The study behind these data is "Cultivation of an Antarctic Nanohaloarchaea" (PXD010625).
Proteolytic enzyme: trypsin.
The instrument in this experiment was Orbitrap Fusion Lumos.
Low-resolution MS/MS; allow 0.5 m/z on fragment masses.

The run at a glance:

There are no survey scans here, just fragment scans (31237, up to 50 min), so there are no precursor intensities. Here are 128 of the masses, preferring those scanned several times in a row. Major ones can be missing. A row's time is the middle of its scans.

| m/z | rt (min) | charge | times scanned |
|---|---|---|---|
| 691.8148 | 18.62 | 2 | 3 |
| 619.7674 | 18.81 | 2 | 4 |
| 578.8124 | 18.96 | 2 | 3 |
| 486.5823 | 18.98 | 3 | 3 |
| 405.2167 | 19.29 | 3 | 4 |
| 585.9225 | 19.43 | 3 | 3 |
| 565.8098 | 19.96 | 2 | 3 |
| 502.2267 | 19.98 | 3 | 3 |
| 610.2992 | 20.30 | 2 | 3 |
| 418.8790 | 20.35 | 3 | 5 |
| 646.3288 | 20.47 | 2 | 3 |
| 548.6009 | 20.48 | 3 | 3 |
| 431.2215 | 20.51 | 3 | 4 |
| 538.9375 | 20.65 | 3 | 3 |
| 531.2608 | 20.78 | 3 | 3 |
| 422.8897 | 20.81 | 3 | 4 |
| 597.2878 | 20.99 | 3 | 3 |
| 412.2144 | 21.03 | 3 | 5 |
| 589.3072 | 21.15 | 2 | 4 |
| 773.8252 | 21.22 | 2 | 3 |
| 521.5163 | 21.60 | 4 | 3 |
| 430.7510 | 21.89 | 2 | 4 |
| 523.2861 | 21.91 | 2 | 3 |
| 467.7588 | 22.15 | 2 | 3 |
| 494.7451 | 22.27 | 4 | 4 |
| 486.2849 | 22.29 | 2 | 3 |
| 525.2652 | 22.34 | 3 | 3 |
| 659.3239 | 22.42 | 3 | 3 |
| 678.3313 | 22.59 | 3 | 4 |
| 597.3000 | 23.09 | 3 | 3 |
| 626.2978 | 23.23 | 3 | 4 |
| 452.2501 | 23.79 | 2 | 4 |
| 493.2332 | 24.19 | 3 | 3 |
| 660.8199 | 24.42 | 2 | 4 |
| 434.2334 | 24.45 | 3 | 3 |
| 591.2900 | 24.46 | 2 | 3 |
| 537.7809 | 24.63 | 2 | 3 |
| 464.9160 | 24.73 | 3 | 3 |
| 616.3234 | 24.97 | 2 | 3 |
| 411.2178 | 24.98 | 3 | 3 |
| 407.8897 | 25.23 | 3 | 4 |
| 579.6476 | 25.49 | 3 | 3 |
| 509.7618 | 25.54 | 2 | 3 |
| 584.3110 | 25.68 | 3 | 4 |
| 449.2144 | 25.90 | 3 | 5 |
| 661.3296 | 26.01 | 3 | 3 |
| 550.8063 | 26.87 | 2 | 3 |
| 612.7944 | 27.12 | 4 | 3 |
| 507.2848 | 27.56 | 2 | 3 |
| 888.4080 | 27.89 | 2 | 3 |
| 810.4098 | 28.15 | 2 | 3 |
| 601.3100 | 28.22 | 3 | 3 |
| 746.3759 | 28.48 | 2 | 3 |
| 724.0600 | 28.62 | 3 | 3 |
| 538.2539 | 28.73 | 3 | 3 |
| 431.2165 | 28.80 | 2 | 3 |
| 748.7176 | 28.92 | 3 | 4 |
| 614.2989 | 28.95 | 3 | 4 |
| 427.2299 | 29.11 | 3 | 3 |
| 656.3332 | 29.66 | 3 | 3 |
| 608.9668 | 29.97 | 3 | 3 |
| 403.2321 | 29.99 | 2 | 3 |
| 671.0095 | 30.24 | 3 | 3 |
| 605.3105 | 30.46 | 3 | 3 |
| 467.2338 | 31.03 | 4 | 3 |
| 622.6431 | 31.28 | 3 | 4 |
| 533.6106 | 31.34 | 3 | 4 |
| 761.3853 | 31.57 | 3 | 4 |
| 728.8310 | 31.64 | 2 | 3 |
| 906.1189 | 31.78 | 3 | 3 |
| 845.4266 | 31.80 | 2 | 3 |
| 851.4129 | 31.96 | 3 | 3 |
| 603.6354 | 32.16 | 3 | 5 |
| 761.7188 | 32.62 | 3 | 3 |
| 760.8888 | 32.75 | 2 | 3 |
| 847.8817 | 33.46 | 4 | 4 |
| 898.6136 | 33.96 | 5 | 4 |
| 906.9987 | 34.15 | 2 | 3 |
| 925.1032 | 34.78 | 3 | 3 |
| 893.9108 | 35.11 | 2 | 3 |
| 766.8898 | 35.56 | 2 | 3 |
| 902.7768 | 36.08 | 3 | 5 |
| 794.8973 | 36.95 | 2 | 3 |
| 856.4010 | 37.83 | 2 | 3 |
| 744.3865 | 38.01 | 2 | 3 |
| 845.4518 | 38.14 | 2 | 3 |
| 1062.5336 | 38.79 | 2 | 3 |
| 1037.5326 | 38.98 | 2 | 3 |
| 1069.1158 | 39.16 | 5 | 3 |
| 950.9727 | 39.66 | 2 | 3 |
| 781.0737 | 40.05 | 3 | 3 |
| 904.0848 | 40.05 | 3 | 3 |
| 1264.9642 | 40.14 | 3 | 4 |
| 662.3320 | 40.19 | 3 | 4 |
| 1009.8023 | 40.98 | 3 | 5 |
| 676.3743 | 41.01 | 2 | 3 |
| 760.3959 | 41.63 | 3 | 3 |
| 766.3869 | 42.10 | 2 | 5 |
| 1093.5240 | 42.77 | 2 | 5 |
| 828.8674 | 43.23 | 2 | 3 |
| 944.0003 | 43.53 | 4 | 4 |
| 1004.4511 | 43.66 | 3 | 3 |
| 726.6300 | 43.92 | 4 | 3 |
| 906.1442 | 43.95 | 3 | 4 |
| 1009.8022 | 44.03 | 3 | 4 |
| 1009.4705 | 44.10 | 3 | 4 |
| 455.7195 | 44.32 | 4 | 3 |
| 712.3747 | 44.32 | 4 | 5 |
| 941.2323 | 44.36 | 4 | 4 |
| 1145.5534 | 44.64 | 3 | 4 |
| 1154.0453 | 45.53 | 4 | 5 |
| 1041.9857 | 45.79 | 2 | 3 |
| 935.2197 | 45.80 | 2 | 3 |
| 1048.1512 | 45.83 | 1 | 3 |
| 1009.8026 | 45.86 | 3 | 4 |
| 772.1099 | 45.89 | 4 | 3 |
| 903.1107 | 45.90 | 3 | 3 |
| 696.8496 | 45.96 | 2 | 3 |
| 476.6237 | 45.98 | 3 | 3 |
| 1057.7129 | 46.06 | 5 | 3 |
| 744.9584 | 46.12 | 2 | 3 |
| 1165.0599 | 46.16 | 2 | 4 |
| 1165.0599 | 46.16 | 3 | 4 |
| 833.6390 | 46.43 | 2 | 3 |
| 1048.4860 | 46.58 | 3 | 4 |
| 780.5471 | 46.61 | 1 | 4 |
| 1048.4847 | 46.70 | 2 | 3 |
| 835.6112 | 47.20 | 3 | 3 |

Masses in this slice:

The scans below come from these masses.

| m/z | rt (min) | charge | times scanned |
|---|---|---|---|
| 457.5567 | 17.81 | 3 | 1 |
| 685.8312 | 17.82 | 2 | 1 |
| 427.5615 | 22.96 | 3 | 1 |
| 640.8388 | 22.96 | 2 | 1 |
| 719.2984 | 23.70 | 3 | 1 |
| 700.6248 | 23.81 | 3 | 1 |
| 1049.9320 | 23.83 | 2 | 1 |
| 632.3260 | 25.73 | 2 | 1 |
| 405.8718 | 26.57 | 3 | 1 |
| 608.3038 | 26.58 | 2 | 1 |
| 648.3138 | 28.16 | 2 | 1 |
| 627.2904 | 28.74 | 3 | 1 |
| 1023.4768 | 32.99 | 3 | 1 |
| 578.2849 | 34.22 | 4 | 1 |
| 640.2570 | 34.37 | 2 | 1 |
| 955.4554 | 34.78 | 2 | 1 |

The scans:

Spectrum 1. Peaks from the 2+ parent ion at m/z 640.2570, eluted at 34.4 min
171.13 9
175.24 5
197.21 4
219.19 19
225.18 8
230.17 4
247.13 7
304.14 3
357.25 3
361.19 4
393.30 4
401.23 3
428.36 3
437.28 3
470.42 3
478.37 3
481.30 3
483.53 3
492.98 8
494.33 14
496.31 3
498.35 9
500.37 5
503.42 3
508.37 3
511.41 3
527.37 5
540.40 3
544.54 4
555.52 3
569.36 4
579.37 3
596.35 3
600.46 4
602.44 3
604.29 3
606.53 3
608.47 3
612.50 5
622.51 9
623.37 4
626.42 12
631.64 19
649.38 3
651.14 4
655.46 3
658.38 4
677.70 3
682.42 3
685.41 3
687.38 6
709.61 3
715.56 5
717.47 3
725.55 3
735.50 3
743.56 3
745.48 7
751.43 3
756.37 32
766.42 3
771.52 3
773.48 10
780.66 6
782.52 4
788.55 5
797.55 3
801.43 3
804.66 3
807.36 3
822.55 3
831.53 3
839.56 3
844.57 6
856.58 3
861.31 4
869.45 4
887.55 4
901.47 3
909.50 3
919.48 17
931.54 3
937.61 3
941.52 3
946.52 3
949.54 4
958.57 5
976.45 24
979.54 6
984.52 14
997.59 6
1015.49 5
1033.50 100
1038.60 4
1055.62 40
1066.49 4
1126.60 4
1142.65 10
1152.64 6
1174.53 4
Candidates, best first:
#1 DMGGYDFGFDR - 95%
Ions assigned:
175.24	y1 +R
437.28	y3 +FD
494.33	y4 +G
756.37	y6 +DF
919.48	y7 +Y
976.45	y8 +G
1033.50	y9 +G
247.13	b2 +DM
304.14	b3 +G
361.19	b4 +G
901.47	y7-H2O
1015.49	y9-H2O
219.19	a2
631.64	precursor-H2O²⁺

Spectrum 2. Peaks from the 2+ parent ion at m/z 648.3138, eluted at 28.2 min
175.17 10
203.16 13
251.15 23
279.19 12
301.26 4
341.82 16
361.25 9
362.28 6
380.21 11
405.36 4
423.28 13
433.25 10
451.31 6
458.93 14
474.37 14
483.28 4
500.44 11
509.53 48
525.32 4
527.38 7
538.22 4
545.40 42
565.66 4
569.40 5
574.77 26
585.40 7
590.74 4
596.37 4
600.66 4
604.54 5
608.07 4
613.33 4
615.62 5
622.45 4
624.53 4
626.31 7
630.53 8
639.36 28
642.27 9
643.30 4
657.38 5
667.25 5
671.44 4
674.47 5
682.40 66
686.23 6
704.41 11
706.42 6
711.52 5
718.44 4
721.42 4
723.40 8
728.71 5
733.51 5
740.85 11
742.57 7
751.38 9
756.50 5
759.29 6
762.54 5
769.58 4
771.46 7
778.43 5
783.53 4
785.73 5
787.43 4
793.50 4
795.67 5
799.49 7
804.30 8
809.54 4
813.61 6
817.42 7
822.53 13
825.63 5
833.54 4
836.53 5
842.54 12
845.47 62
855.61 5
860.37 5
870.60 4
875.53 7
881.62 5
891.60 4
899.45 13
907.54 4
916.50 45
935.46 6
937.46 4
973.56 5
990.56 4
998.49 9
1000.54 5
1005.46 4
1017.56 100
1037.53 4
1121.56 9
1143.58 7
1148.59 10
Candidates, best first:
#1 FMTAYHALADR - 99%
Ions assigned:
175.17	y1 +R
361.25	y3 +AD
474.37	y4 +L
545.40	y5 +A
682.40	y6 +H
341.82	y6²⁺
845.47	y7 +Y
916.50	y8 +A
458.93	y8²⁺
1017.56	y9 +T
509.53	y9²⁺
1148.59	y10 +M
574.77	y10²⁺
279.19	b2 +FM
380.21	b3 +T
451.31	b4 +A
751.38	b6 +YH
822.53	b7 +A
935.46	b8 +L
1121.56	b10 +AD
527.38	y5-H2O
899.45	y8-NH3
1000.54	y9-NH3
500.44	y9-H2O²⁺
433.25	b4-H2O
596.37	b5-H2O
804.30	b7-H2O
251.15	a2
723.40	a6
907.54	a8
423.28	a4 or y7²⁺
639.36	precursor-H2O²⁺

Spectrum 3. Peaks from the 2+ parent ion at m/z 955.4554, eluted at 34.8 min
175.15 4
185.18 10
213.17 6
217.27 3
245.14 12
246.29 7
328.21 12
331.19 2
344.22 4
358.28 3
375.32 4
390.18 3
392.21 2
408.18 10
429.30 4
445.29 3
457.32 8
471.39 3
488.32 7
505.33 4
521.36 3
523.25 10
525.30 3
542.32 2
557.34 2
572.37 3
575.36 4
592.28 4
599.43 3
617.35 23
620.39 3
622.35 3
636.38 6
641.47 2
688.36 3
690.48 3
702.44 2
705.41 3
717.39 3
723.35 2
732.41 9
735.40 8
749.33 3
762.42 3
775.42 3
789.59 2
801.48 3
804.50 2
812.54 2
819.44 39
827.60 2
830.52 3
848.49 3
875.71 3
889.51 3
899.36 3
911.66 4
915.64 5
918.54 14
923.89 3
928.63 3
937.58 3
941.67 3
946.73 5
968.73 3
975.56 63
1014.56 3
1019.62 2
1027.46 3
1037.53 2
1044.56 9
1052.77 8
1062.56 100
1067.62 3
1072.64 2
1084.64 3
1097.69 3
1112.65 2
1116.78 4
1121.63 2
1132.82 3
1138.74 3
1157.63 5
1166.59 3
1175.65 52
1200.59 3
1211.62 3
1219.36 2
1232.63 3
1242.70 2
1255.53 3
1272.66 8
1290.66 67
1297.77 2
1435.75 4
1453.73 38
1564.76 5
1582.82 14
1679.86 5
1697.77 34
Candidates, best first:
#1 LVDEYDLSGVSDELEAR - 99%
Ions assigned:
175.15	y1 +R
375.32	y3 +EA
488.32	y4 +L
617.35	y5 +E
732.41	y6 +D
819.44	y7 +S
918.54	y8 +V
975.56	y9 +G
1062.56	y10 +S
1175.65	y11 +L
1290.66	y12 +D
1453.73	y13 +Y
1582.82	y14 +E
1697.77	y15 +D
213.17	b2 +LV
328.21	b3 +D
457.32	b4 +E
620.39	b5 +Y
735.40	b6 +D
848.49	b7 +L
358.28	y3-NH3
471.39	y4-NH3
599.43	y5-H2O
801.48	y7-H2O
1044.56	y10-H2O
1157.63	y11-H2O
1272.66	y12-H2O
1435.75	y13-H2O
1564.76	y14-H2O
1679.86	y15-H2O
717.39	b6-H2O
830.52	b7-H2O
185.18	a2
429.30	a4
592.28	a5
523.25	y10-H2O²⁺ or y10-NH3²⁺

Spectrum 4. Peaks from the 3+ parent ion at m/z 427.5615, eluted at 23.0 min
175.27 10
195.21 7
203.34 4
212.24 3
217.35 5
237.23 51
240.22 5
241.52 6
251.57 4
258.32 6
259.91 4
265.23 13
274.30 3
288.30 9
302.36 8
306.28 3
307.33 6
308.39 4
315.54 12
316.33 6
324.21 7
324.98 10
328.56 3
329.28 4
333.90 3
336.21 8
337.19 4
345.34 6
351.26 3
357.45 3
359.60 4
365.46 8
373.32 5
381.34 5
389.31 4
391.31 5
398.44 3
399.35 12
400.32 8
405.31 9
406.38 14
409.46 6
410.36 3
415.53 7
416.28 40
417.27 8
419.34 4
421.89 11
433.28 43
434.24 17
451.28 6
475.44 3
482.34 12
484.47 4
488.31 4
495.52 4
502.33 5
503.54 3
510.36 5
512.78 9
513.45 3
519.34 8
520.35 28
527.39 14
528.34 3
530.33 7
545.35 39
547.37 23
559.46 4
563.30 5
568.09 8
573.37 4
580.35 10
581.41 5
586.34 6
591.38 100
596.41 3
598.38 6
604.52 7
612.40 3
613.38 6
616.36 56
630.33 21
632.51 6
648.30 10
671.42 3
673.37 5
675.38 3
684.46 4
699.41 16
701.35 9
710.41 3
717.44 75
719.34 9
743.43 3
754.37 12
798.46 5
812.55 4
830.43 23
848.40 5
Candidates, best first:
#1 QQGHITAEQLR - 99%
Ions assigned:
175.27	y1 +R
288.30	y2 +L
416.28	y3 +Q
545.35	y4 +E
616.36	y5 +A
717.44	y6 +T
830.43	y7 +I
512.78	y9²⁺ +GH
451.28	b4
433.28	b8²⁺
399.35	y3-NH3
527.39	y4-H2O
699.41	y6-H2O
648.30	b6-NH3
719.34	b7-NH3
421.89	precursor-H2O³⁺
417.27	y3 13C

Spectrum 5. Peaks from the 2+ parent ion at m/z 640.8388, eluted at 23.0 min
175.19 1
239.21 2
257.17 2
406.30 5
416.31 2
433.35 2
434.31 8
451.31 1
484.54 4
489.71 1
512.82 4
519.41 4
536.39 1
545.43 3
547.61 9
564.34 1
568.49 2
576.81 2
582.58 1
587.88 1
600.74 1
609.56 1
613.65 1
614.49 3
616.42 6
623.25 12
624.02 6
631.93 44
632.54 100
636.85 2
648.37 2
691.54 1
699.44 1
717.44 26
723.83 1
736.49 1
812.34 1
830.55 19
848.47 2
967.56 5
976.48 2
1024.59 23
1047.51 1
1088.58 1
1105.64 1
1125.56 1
Same neutral mass as scan 4, in a different charge state and at about the same time. Shared peaks include scan 4's y1, y3, y4, y5, y6, y7 and y9²⁺.
Candidates, best first:
#1 QQGHITAEQLR - 99%
Ions assigned:
175.19	y1 +R
416.31	y3 +QL
545.43	y4 +E
616.42	y5 +A
717.44	y6 +T
830.55	y7 +I
967.56	y8 +H
484.54	y8²⁺
1024.59	y9 +G
512.82	y9²⁺
564.34	b5
434.31	b4-NH3
848.47	b8-NH3
976.48	b9-NH3
631.93	precursor-H2O²⁺

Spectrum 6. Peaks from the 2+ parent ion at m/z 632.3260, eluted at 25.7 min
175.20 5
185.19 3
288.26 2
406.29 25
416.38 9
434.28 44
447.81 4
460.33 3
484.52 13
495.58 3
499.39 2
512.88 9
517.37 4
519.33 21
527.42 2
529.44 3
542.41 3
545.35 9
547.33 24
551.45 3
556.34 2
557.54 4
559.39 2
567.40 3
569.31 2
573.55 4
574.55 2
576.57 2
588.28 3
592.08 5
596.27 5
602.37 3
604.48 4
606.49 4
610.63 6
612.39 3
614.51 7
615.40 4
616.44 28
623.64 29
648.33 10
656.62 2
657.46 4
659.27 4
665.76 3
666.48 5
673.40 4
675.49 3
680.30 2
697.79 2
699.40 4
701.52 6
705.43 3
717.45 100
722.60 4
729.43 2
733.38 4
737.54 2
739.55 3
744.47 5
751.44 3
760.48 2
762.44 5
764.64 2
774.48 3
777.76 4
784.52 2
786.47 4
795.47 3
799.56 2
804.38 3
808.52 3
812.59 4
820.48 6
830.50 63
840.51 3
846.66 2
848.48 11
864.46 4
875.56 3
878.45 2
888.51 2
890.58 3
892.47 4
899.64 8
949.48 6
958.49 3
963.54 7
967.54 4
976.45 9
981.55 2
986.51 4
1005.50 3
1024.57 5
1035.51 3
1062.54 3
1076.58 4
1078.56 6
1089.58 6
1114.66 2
Against scan 4, the neutral mass is about 17.03 Da lighter. The peaks in common include scan 4's y1, y2, y3, y4, y5, y6, y7 and y9²⁺. Moved by the same mass: that scan's b4 to 434.28.
Candidates, best first:
#1 [Gln->pyro-Glu]-QQGHITAEQLR - 99%
Ions assigned:
175.20	y1 +R
288.26	y2 +L
416.38	y3 +Q
545.35	y4 +E
616.44	y5 +A
717.45	y6 +T
830.50	y7 +I
967.54	y8 +H
484.52	y8²⁺
1024.57	y9 +G
512.88	y9²⁺
434.28	b4
547.33	b5 +I
648.33	b6 +T
848.48	b8 +AE
976.45	b9 +Q
1089.58	b10 +L
699.40	y6-H2O
812.59	y7-H2O
958.49	b9-H2O
406.29	a4
519.33	a5
623.64	precursor-H2O²⁺

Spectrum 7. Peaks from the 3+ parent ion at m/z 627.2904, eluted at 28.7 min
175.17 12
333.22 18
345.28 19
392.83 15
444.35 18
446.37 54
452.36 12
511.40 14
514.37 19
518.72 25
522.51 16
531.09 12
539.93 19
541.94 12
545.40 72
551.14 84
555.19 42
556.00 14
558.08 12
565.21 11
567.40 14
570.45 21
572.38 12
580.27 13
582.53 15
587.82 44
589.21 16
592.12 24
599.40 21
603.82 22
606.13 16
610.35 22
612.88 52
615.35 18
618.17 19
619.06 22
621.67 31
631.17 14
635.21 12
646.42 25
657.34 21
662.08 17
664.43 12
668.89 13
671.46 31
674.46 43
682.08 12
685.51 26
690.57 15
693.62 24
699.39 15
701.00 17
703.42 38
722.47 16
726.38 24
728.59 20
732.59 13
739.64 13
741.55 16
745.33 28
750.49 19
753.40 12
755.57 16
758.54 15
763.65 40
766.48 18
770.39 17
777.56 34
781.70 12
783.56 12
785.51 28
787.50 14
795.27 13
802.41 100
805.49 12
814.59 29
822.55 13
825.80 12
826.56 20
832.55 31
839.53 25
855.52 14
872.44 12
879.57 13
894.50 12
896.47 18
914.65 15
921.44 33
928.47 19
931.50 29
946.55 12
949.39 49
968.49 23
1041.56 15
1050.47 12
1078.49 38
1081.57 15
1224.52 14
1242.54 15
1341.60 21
Candidates, best first:
#1 WRGDDDGFEQETVAVR - 99%
Ions assigned:
175.17	y1 +R
345.28	y3 +AV
444.35	y4 +V
545.40	y5 +T
674.46	y6 +E
931.50	y8 +EQ
745.33	b6
949.39	b8 +GF
1078.49	b9 +E
603.82	b10²⁺ +Q
539.93	y9²⁺ or b9²⁺
802.41	y7 or b7
621.67	precursor-H2O³⁺

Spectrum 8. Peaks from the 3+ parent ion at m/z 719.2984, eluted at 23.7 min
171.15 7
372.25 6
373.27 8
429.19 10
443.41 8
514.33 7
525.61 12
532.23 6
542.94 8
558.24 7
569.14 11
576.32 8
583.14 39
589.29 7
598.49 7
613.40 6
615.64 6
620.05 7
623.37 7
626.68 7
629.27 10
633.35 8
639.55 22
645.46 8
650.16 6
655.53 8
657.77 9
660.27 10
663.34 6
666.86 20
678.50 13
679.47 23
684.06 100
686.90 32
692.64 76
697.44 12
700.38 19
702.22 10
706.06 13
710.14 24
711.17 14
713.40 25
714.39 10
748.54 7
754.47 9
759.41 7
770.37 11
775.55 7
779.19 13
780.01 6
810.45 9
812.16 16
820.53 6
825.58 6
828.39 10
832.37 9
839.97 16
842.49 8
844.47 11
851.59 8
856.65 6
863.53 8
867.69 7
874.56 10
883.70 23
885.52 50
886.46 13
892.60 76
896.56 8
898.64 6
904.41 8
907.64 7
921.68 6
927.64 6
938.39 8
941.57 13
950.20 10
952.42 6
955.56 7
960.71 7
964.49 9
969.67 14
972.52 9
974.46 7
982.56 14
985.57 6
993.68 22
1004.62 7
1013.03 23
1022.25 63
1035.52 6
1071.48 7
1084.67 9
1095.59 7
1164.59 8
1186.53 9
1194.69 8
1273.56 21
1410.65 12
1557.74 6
Candidates, best first:
#1 IGSDPEFHSDENQAAEH[Carbamidomethyl]ES - 45%
#2 IGSDPEFHSDENQAAEHE[Carbamidomethyl]S - 15%
#3 IGSDPEFHSDENQAAE[Carbamidomethyl]HES - 10%
Too few site-determining ions to place the modification firmly.
Ions assigned, taking the likeliest candidate:
429.19	y3 +H[Carbamidomethyl]ES
558.24	y4 +E
629.27	y5 +A
700.38	y6 +A
828.39	y7 +Q
1071.48	y9 +EN
1186.53	y10 +D
1273.56	y11 +S
1410.65	y12 +H
706.06	y12²⁺
1557.74	y13 +F
779.19	y13²⁺
892.60	y15²⁺ +PE
950.20	y16²⁺ +D
993.68	y17²⁺ +S
1022.25	y18²⁺ +G
171.15	b2 +IG
373.27	b4 +SD
810.45	y7-H2O
1013.03	y18-H2O²⁺
883.70	y15-H2O²⁺ or b8
713.40	precursor-H2O³⁺

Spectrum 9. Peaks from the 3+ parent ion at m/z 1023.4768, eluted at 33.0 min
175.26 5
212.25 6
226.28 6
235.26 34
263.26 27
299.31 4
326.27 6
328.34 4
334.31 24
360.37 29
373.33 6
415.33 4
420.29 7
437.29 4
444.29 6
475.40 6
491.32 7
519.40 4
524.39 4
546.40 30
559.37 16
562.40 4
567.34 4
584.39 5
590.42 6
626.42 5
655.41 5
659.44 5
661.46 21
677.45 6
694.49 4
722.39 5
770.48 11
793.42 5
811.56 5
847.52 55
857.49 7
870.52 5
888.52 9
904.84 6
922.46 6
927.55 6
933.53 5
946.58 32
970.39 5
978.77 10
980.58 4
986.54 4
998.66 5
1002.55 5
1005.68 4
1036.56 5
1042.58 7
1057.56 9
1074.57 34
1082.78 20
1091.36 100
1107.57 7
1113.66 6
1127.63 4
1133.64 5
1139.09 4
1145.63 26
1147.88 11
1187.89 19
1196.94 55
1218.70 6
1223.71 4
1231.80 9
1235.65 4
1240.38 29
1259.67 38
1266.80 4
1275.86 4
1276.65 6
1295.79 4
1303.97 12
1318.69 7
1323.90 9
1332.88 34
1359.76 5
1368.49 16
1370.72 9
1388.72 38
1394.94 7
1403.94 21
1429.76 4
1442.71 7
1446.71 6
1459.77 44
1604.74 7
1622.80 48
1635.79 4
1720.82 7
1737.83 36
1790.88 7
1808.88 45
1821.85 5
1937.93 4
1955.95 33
Candidates, best first:
#1 YVAAGGASPNPQFADYAENAQVWDADGKR - 99%
Ions assigned:
175.26	y1 +R
360.37	y3 +GK
475.40	y4 +D
546.40	y5 +A
661.46	y6 +D
847.52	y7 +W
946.58	y8 +V
1074.57	y9 +Q
1145.63	y10 +A
1259.67	y11 +N
1388.72	y12 +E
1459.77	y13 +A
1622.80	y14 +Y
1737.83	y15 +D
1808.88	y16 +A
1955.95	y17 +F
978.77	y17²⁺
1042.58	y18²⁺ +Q
1091.36	y19²⁺ +P
1147.88	y20²⁺ +N
1196.94	y21²⁺ +P
1240.38	y22²⁺ +S
1275.86	y23²⁺ +A
1303.97	y24²⁺ +G
1332.88	y25²⁺ +G
1368.49	y26²⁺ +A
1403.94	y27²⁺ +A
263.26	b2 +YV
334.31	b3 +A
519.40	b6 +AGG
590.42	b7 +A
677.45	b8 +S
888.52	b10 +PN
1113.66	b12 +PQ
1446.71	b15 +FAD
1057.56	y9-NH3
1127.63	y10-H2O
1370.72	y12-H2O
1442.71	y13-NH3
1720.82	y15-NH3
1790.88	y16-H2O
1937.93	y17-H2O
1082.78	y19-NH3²⁺
1139.09	y20-H2O²⁺
1187.89	y21-H2O²⁺
1323.90	y25-H2O²⁺
444.29	b5-H2O
659.44	b8-H2O
870.52	b10-H2O
235.26	a2
491.32	a6
562.40	a7

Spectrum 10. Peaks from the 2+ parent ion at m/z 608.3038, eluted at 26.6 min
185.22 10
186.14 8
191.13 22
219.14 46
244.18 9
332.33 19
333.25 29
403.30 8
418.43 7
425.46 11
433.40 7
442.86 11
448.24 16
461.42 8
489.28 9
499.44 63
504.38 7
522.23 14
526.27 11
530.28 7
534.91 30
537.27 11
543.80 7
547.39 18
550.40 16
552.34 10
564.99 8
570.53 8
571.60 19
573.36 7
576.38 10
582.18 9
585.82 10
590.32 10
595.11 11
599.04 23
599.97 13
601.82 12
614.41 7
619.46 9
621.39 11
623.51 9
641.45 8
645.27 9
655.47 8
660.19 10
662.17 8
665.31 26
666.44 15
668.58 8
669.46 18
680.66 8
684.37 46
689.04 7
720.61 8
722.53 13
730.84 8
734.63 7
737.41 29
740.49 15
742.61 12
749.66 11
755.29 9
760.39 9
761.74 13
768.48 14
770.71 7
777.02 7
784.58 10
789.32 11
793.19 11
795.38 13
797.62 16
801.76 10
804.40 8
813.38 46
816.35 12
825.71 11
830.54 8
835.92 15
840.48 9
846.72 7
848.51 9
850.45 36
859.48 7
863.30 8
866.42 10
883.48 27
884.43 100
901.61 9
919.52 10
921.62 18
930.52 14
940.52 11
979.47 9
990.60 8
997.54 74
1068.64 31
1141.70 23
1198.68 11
Candidates, best first:
#1 FALAEHVDGKE - 99%
Ions assigned:
333.25	y3 +GKE
448.24	y4 +D
547.39	y5 +V
684.37	y6 +H
813.38	y7 +E
884.43	y8 +A
997.54	y9 +L
499.44	y9²⁺
219.14	b2 +FA
332.33	b3 +L
403.30	b4 +A
669.46	b6 +EH
768.48	b7 +V
883.48	b8 +D
940.52	b9 +G
530.28	y5-NH3
795.38	y7-H2O
191.13	a2
504.38	a5
641.45	a6
534.91	y10²⁺ or b10²⁺
1068.64	y10 or b10

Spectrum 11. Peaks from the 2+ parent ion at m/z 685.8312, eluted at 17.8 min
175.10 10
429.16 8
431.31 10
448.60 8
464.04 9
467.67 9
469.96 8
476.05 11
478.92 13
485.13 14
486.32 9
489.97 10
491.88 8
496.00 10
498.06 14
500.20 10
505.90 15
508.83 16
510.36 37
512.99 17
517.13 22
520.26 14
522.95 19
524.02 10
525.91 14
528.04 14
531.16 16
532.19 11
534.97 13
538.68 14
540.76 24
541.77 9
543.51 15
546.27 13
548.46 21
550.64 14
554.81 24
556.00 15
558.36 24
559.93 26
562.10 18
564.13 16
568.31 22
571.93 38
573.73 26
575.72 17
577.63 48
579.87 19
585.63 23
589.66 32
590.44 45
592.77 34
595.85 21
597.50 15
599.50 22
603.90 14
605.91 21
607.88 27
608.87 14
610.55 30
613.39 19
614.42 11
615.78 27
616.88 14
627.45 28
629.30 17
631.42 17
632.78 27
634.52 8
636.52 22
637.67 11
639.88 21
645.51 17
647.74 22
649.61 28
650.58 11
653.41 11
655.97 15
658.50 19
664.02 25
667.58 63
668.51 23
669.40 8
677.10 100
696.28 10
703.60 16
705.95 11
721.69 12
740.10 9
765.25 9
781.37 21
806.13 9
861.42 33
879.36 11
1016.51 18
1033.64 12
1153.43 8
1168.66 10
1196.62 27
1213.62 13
Candidates, best first:
#1 VTHHDRDTAYR - 98%
Ions assigned:
175.10	y1 +R
510.36	y4 +TAY
781.37	y6 +RD
636.52	y10²⁺
590.44	b5
861.42	b7 +RD
1196.62	b10 +TAY
1016.51	b9-NH3 or y8-NH3
1033.64	y8 or b9
677.10	precursor-H2O²⁺

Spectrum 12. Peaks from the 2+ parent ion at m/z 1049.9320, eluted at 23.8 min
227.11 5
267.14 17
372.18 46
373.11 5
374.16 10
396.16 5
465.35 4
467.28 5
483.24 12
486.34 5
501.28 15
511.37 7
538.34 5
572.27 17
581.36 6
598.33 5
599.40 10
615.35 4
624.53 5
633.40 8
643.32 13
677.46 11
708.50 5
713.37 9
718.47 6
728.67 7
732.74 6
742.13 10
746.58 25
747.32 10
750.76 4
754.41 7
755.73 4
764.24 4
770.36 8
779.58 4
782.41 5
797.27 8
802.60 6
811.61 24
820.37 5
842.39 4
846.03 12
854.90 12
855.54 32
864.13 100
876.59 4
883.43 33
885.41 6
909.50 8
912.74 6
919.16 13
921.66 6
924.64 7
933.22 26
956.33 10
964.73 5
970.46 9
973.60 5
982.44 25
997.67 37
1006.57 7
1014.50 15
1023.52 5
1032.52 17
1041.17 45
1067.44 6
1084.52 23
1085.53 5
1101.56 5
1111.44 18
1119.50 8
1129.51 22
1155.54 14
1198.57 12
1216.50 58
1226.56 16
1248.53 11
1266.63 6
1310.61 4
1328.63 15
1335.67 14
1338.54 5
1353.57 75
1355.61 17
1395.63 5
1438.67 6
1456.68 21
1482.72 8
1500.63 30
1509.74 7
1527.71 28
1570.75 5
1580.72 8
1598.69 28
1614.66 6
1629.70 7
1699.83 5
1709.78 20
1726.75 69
Candidates, best first:
#1 IGSDPEFHSDENQAAEHES - 99%
Ions assigned:
372.18	y3 +HES
501.28	y4 +E
572.27	y5 +A
643.32	y6 +A
885.41	y8 +NQ
1014.50	y9 +E
1129.51	y10 +D
1216.50	y11 +S
1353.57	y12 +H
677.46	y12²⁺
1500.63	y13 +F
750.76	y13²⁺
1629.70	y14 +E
1726.75	y15 +P
864.13	y15²⁺
599.40	b6
883.43	b8 +FH
970.46	b9 +S
1085.53	b10 +D
1328.63	b12 +EN
1456.68	b13 +Q
1527.71	b14 +A
1598.69	b15 +A
997.67	b18²⁺ +EHE
483.24	y4-H2O
754.41	y7-NH3
1111.44	y10-H2O
1198.57	y11-H2O
1482.72	y13-H2O
854.90	y15-H2O²⁺
581.36	b6-H2O
1067.44	b10-H2O
1310.61	b12-H2O
1438.67	b13-H2O
1509.74	b14-H2O
1580.72	b15-H2O
1709.78	b16-H2O
718.47	a7
1570.75	a15
1699.83	a16
1041.17	precursor-H2O²⁺

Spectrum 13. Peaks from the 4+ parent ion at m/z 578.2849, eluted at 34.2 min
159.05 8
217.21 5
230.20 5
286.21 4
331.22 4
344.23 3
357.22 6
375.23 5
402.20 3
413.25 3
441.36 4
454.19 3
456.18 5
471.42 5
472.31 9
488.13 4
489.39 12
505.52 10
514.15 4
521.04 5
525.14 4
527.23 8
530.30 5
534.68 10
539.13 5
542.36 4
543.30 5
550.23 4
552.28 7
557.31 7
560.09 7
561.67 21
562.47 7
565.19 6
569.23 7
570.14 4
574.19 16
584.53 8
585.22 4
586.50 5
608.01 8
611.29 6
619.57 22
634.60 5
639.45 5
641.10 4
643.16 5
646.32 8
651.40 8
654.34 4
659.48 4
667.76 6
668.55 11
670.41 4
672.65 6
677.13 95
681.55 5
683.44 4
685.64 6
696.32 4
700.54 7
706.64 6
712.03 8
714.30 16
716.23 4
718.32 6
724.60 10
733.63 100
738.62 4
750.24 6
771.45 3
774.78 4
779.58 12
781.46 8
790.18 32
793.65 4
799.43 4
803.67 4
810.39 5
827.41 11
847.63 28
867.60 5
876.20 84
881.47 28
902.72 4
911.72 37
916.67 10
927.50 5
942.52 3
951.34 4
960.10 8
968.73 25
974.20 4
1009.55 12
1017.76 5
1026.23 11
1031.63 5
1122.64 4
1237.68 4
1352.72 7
Candidates, best first:
#1 SATDNAGDIIDDLKTEYNKAR - 99%
Ions assigned:
651.40	y5
881.47	y7 +TE
1009.55	y8 +K
505.52	y8²⁺
1122.64	y9 +L
1237.68	y10 +D
619.57	y10²⁺
1352.72	y11 +D
677.13	y11²⁺
733.63	y12²⁺ +I
790.18	y13²⁺ +I
847.63	y14²⁺ +D
876.20	y15²⁺ +G
584.53	y15³⁺
911.72	y16²⁺ +A
968.73	y17²⁺ +N
1026.23	y18²⁺ +D
159.05	b2 +SA
375.23	b4 +TD
724.60	y12-H2O²⁺
472.31	b5-NH3
714.30	b8-H2O
827.41	b9-H2O
489.39	b5 or y12³⁺
574.19	precursor-H2O⁴⁺

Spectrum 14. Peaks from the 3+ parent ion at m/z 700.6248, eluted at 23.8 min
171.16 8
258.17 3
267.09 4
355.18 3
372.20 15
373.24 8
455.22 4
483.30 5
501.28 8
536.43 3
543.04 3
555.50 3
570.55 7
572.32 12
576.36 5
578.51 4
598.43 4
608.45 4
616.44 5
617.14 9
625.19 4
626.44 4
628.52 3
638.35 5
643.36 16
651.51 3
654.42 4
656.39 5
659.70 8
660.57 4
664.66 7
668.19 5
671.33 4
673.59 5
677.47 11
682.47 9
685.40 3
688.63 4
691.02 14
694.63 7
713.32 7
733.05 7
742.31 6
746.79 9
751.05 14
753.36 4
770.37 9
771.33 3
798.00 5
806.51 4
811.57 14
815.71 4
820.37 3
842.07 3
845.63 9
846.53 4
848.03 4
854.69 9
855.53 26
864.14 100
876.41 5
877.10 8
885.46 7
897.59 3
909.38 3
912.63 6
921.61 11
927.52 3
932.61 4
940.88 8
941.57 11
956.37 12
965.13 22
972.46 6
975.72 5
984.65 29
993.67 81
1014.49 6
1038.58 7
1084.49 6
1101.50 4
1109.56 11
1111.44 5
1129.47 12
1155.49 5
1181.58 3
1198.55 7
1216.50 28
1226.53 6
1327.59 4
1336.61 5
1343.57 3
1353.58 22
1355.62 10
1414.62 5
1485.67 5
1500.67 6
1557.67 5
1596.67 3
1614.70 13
Candidates, best first:
#1 IGSDPEFHSDENQAAEHES at M+1 - 99%
Ions assigned:
372.20	y3 +HES
501.28	y4 +E
572.32	y5 +A
643.36	y6 +A
885.46	y8 +NQ
1014.49	y9 +E
1129.47	y10 +D
1216.50	y11 +S
1353.58	y12 +H
677.47	y12²⁺
1500.67	y13 +F
751.05	y13²⁺
864.14	y15²⁺ +PE
921.61	y16²⁺ +D
965.13	y17²⁺ +S
993.67	y18²⁺ +G
171.16	b2 +IG
258.17	b3 +S
483.30	y4-H2O
753.36	y7-H2O
1111.44	y10-H2O
1198.55	y11-H2O
984.65	y18-H2O²⁺
956.37	y17-NH3²⁺ or y17-H2O²⁺

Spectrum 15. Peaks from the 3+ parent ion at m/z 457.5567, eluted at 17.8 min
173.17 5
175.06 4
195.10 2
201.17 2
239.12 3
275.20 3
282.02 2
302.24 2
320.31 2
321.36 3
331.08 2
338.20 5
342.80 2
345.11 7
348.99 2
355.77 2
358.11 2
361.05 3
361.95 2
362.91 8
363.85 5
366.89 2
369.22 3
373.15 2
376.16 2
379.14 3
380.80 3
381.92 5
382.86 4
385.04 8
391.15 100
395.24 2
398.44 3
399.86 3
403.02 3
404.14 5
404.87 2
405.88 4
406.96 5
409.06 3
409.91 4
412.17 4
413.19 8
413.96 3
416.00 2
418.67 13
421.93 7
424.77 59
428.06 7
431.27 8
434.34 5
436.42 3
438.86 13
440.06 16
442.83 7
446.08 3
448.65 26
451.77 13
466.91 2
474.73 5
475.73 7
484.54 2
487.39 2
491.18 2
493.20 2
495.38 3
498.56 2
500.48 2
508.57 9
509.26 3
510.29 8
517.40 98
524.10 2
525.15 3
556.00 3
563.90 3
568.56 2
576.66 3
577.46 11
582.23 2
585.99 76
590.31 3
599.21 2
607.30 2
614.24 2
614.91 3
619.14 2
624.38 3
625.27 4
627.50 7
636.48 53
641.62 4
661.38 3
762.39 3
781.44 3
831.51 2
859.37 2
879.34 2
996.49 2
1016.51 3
Same neutral mass as scan 11, in a different charge state and at about the same time. Shared peaks include that scan's b5, y1, y4, y6 and y10²⁺.
Candidates, best first:
#1 VTHHDRDTAYR - 99%
Ions assigned:
175.06	y1 +R
510.29	y4 +TAY
625.27	y5 +D
781.44	y6 +R
448.65	y7²⁺ +D
585.99	y9²⁺ +HH
636.48	y10²⁺ +T
424.77	y10³⁺
201.17	b2 +VT
590.31	b5 +HHD
418.67	y10-H2O³⁺
173.17	a2
440.06	y7-H2O²⁺ or y7-NH3²⁺
517.40	y8²⁺ or b9²⁺
451.77	precursor-H2O³⁺

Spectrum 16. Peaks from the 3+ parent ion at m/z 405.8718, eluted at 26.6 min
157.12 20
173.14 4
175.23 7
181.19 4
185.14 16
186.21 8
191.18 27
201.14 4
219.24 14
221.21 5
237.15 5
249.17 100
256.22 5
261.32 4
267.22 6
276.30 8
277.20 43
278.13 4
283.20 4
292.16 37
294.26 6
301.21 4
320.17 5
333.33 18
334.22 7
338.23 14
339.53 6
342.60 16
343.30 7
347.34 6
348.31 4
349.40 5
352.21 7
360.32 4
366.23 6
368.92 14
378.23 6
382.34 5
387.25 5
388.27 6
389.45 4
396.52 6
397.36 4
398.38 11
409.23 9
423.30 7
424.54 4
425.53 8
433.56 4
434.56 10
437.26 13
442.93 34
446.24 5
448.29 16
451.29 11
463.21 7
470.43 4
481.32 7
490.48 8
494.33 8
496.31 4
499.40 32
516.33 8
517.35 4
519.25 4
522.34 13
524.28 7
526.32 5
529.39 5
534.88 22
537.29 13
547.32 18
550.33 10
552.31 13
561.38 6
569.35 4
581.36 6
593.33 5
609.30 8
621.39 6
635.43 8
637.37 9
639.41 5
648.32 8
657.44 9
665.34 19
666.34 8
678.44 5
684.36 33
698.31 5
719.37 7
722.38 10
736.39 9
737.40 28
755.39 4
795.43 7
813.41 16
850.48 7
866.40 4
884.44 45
The same neutral mass as scan 10, at another charge and at about the same time. The peaks in common include scan 10's b2, y4, y5, y6, y7, y8 and y9²⁺.
Candidates, best first:
#1 FALAEHVDGKE - 99%
Ions assigned:
448.29	y4
547.32	y5 +V
684.36	y6 +H
342.60	y6²⁺
813.41	y7 +E
884.44	y8 +A
442.93	y8²⁺
499.40	y9²⁺ +L
219.24	b2 +FA
398.38	y7-H2O²⁺
201.14	b2-H2O
191.18	a2
333.33	y3 or y9³⁺
534.88	y10²⁺ or b10²⁺

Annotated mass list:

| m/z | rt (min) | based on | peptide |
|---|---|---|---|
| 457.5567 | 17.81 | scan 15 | VTHHDRDTAYR |
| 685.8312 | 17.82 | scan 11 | VTHHDRDTAYR |
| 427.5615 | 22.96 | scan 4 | QQGHITAEQLR |
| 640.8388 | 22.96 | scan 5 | QQGHITAEQLR |
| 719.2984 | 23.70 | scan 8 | IGSDPEFHSDENQAAEH[Carbamidomethyl]ES (only a guess) |
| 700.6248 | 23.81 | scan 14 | IGSDPEFHSDENQAAEHES at M+1 |
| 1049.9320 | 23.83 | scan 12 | IGSDPEFHSDENQAAEHES |
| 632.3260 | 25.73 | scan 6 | [Gln->pyro-Glu]-QQGHITAEQLR |
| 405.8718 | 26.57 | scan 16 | FALAEHVDGKE |
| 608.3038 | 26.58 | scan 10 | FALAEHVDGKE |
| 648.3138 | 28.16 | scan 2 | FMTAYHALADR |
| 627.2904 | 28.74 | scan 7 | WRGDDDGFEQETVAVR |
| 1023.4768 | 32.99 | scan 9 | YVAAGGASPNPQFADYAENAQVWDADGKR |
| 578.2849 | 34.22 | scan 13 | SATDNAGDIIDDLKTEYNKAR |
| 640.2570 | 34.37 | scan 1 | DMGGYDFGFDR |
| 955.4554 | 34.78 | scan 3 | LVDEYDLSGVSDELEAR |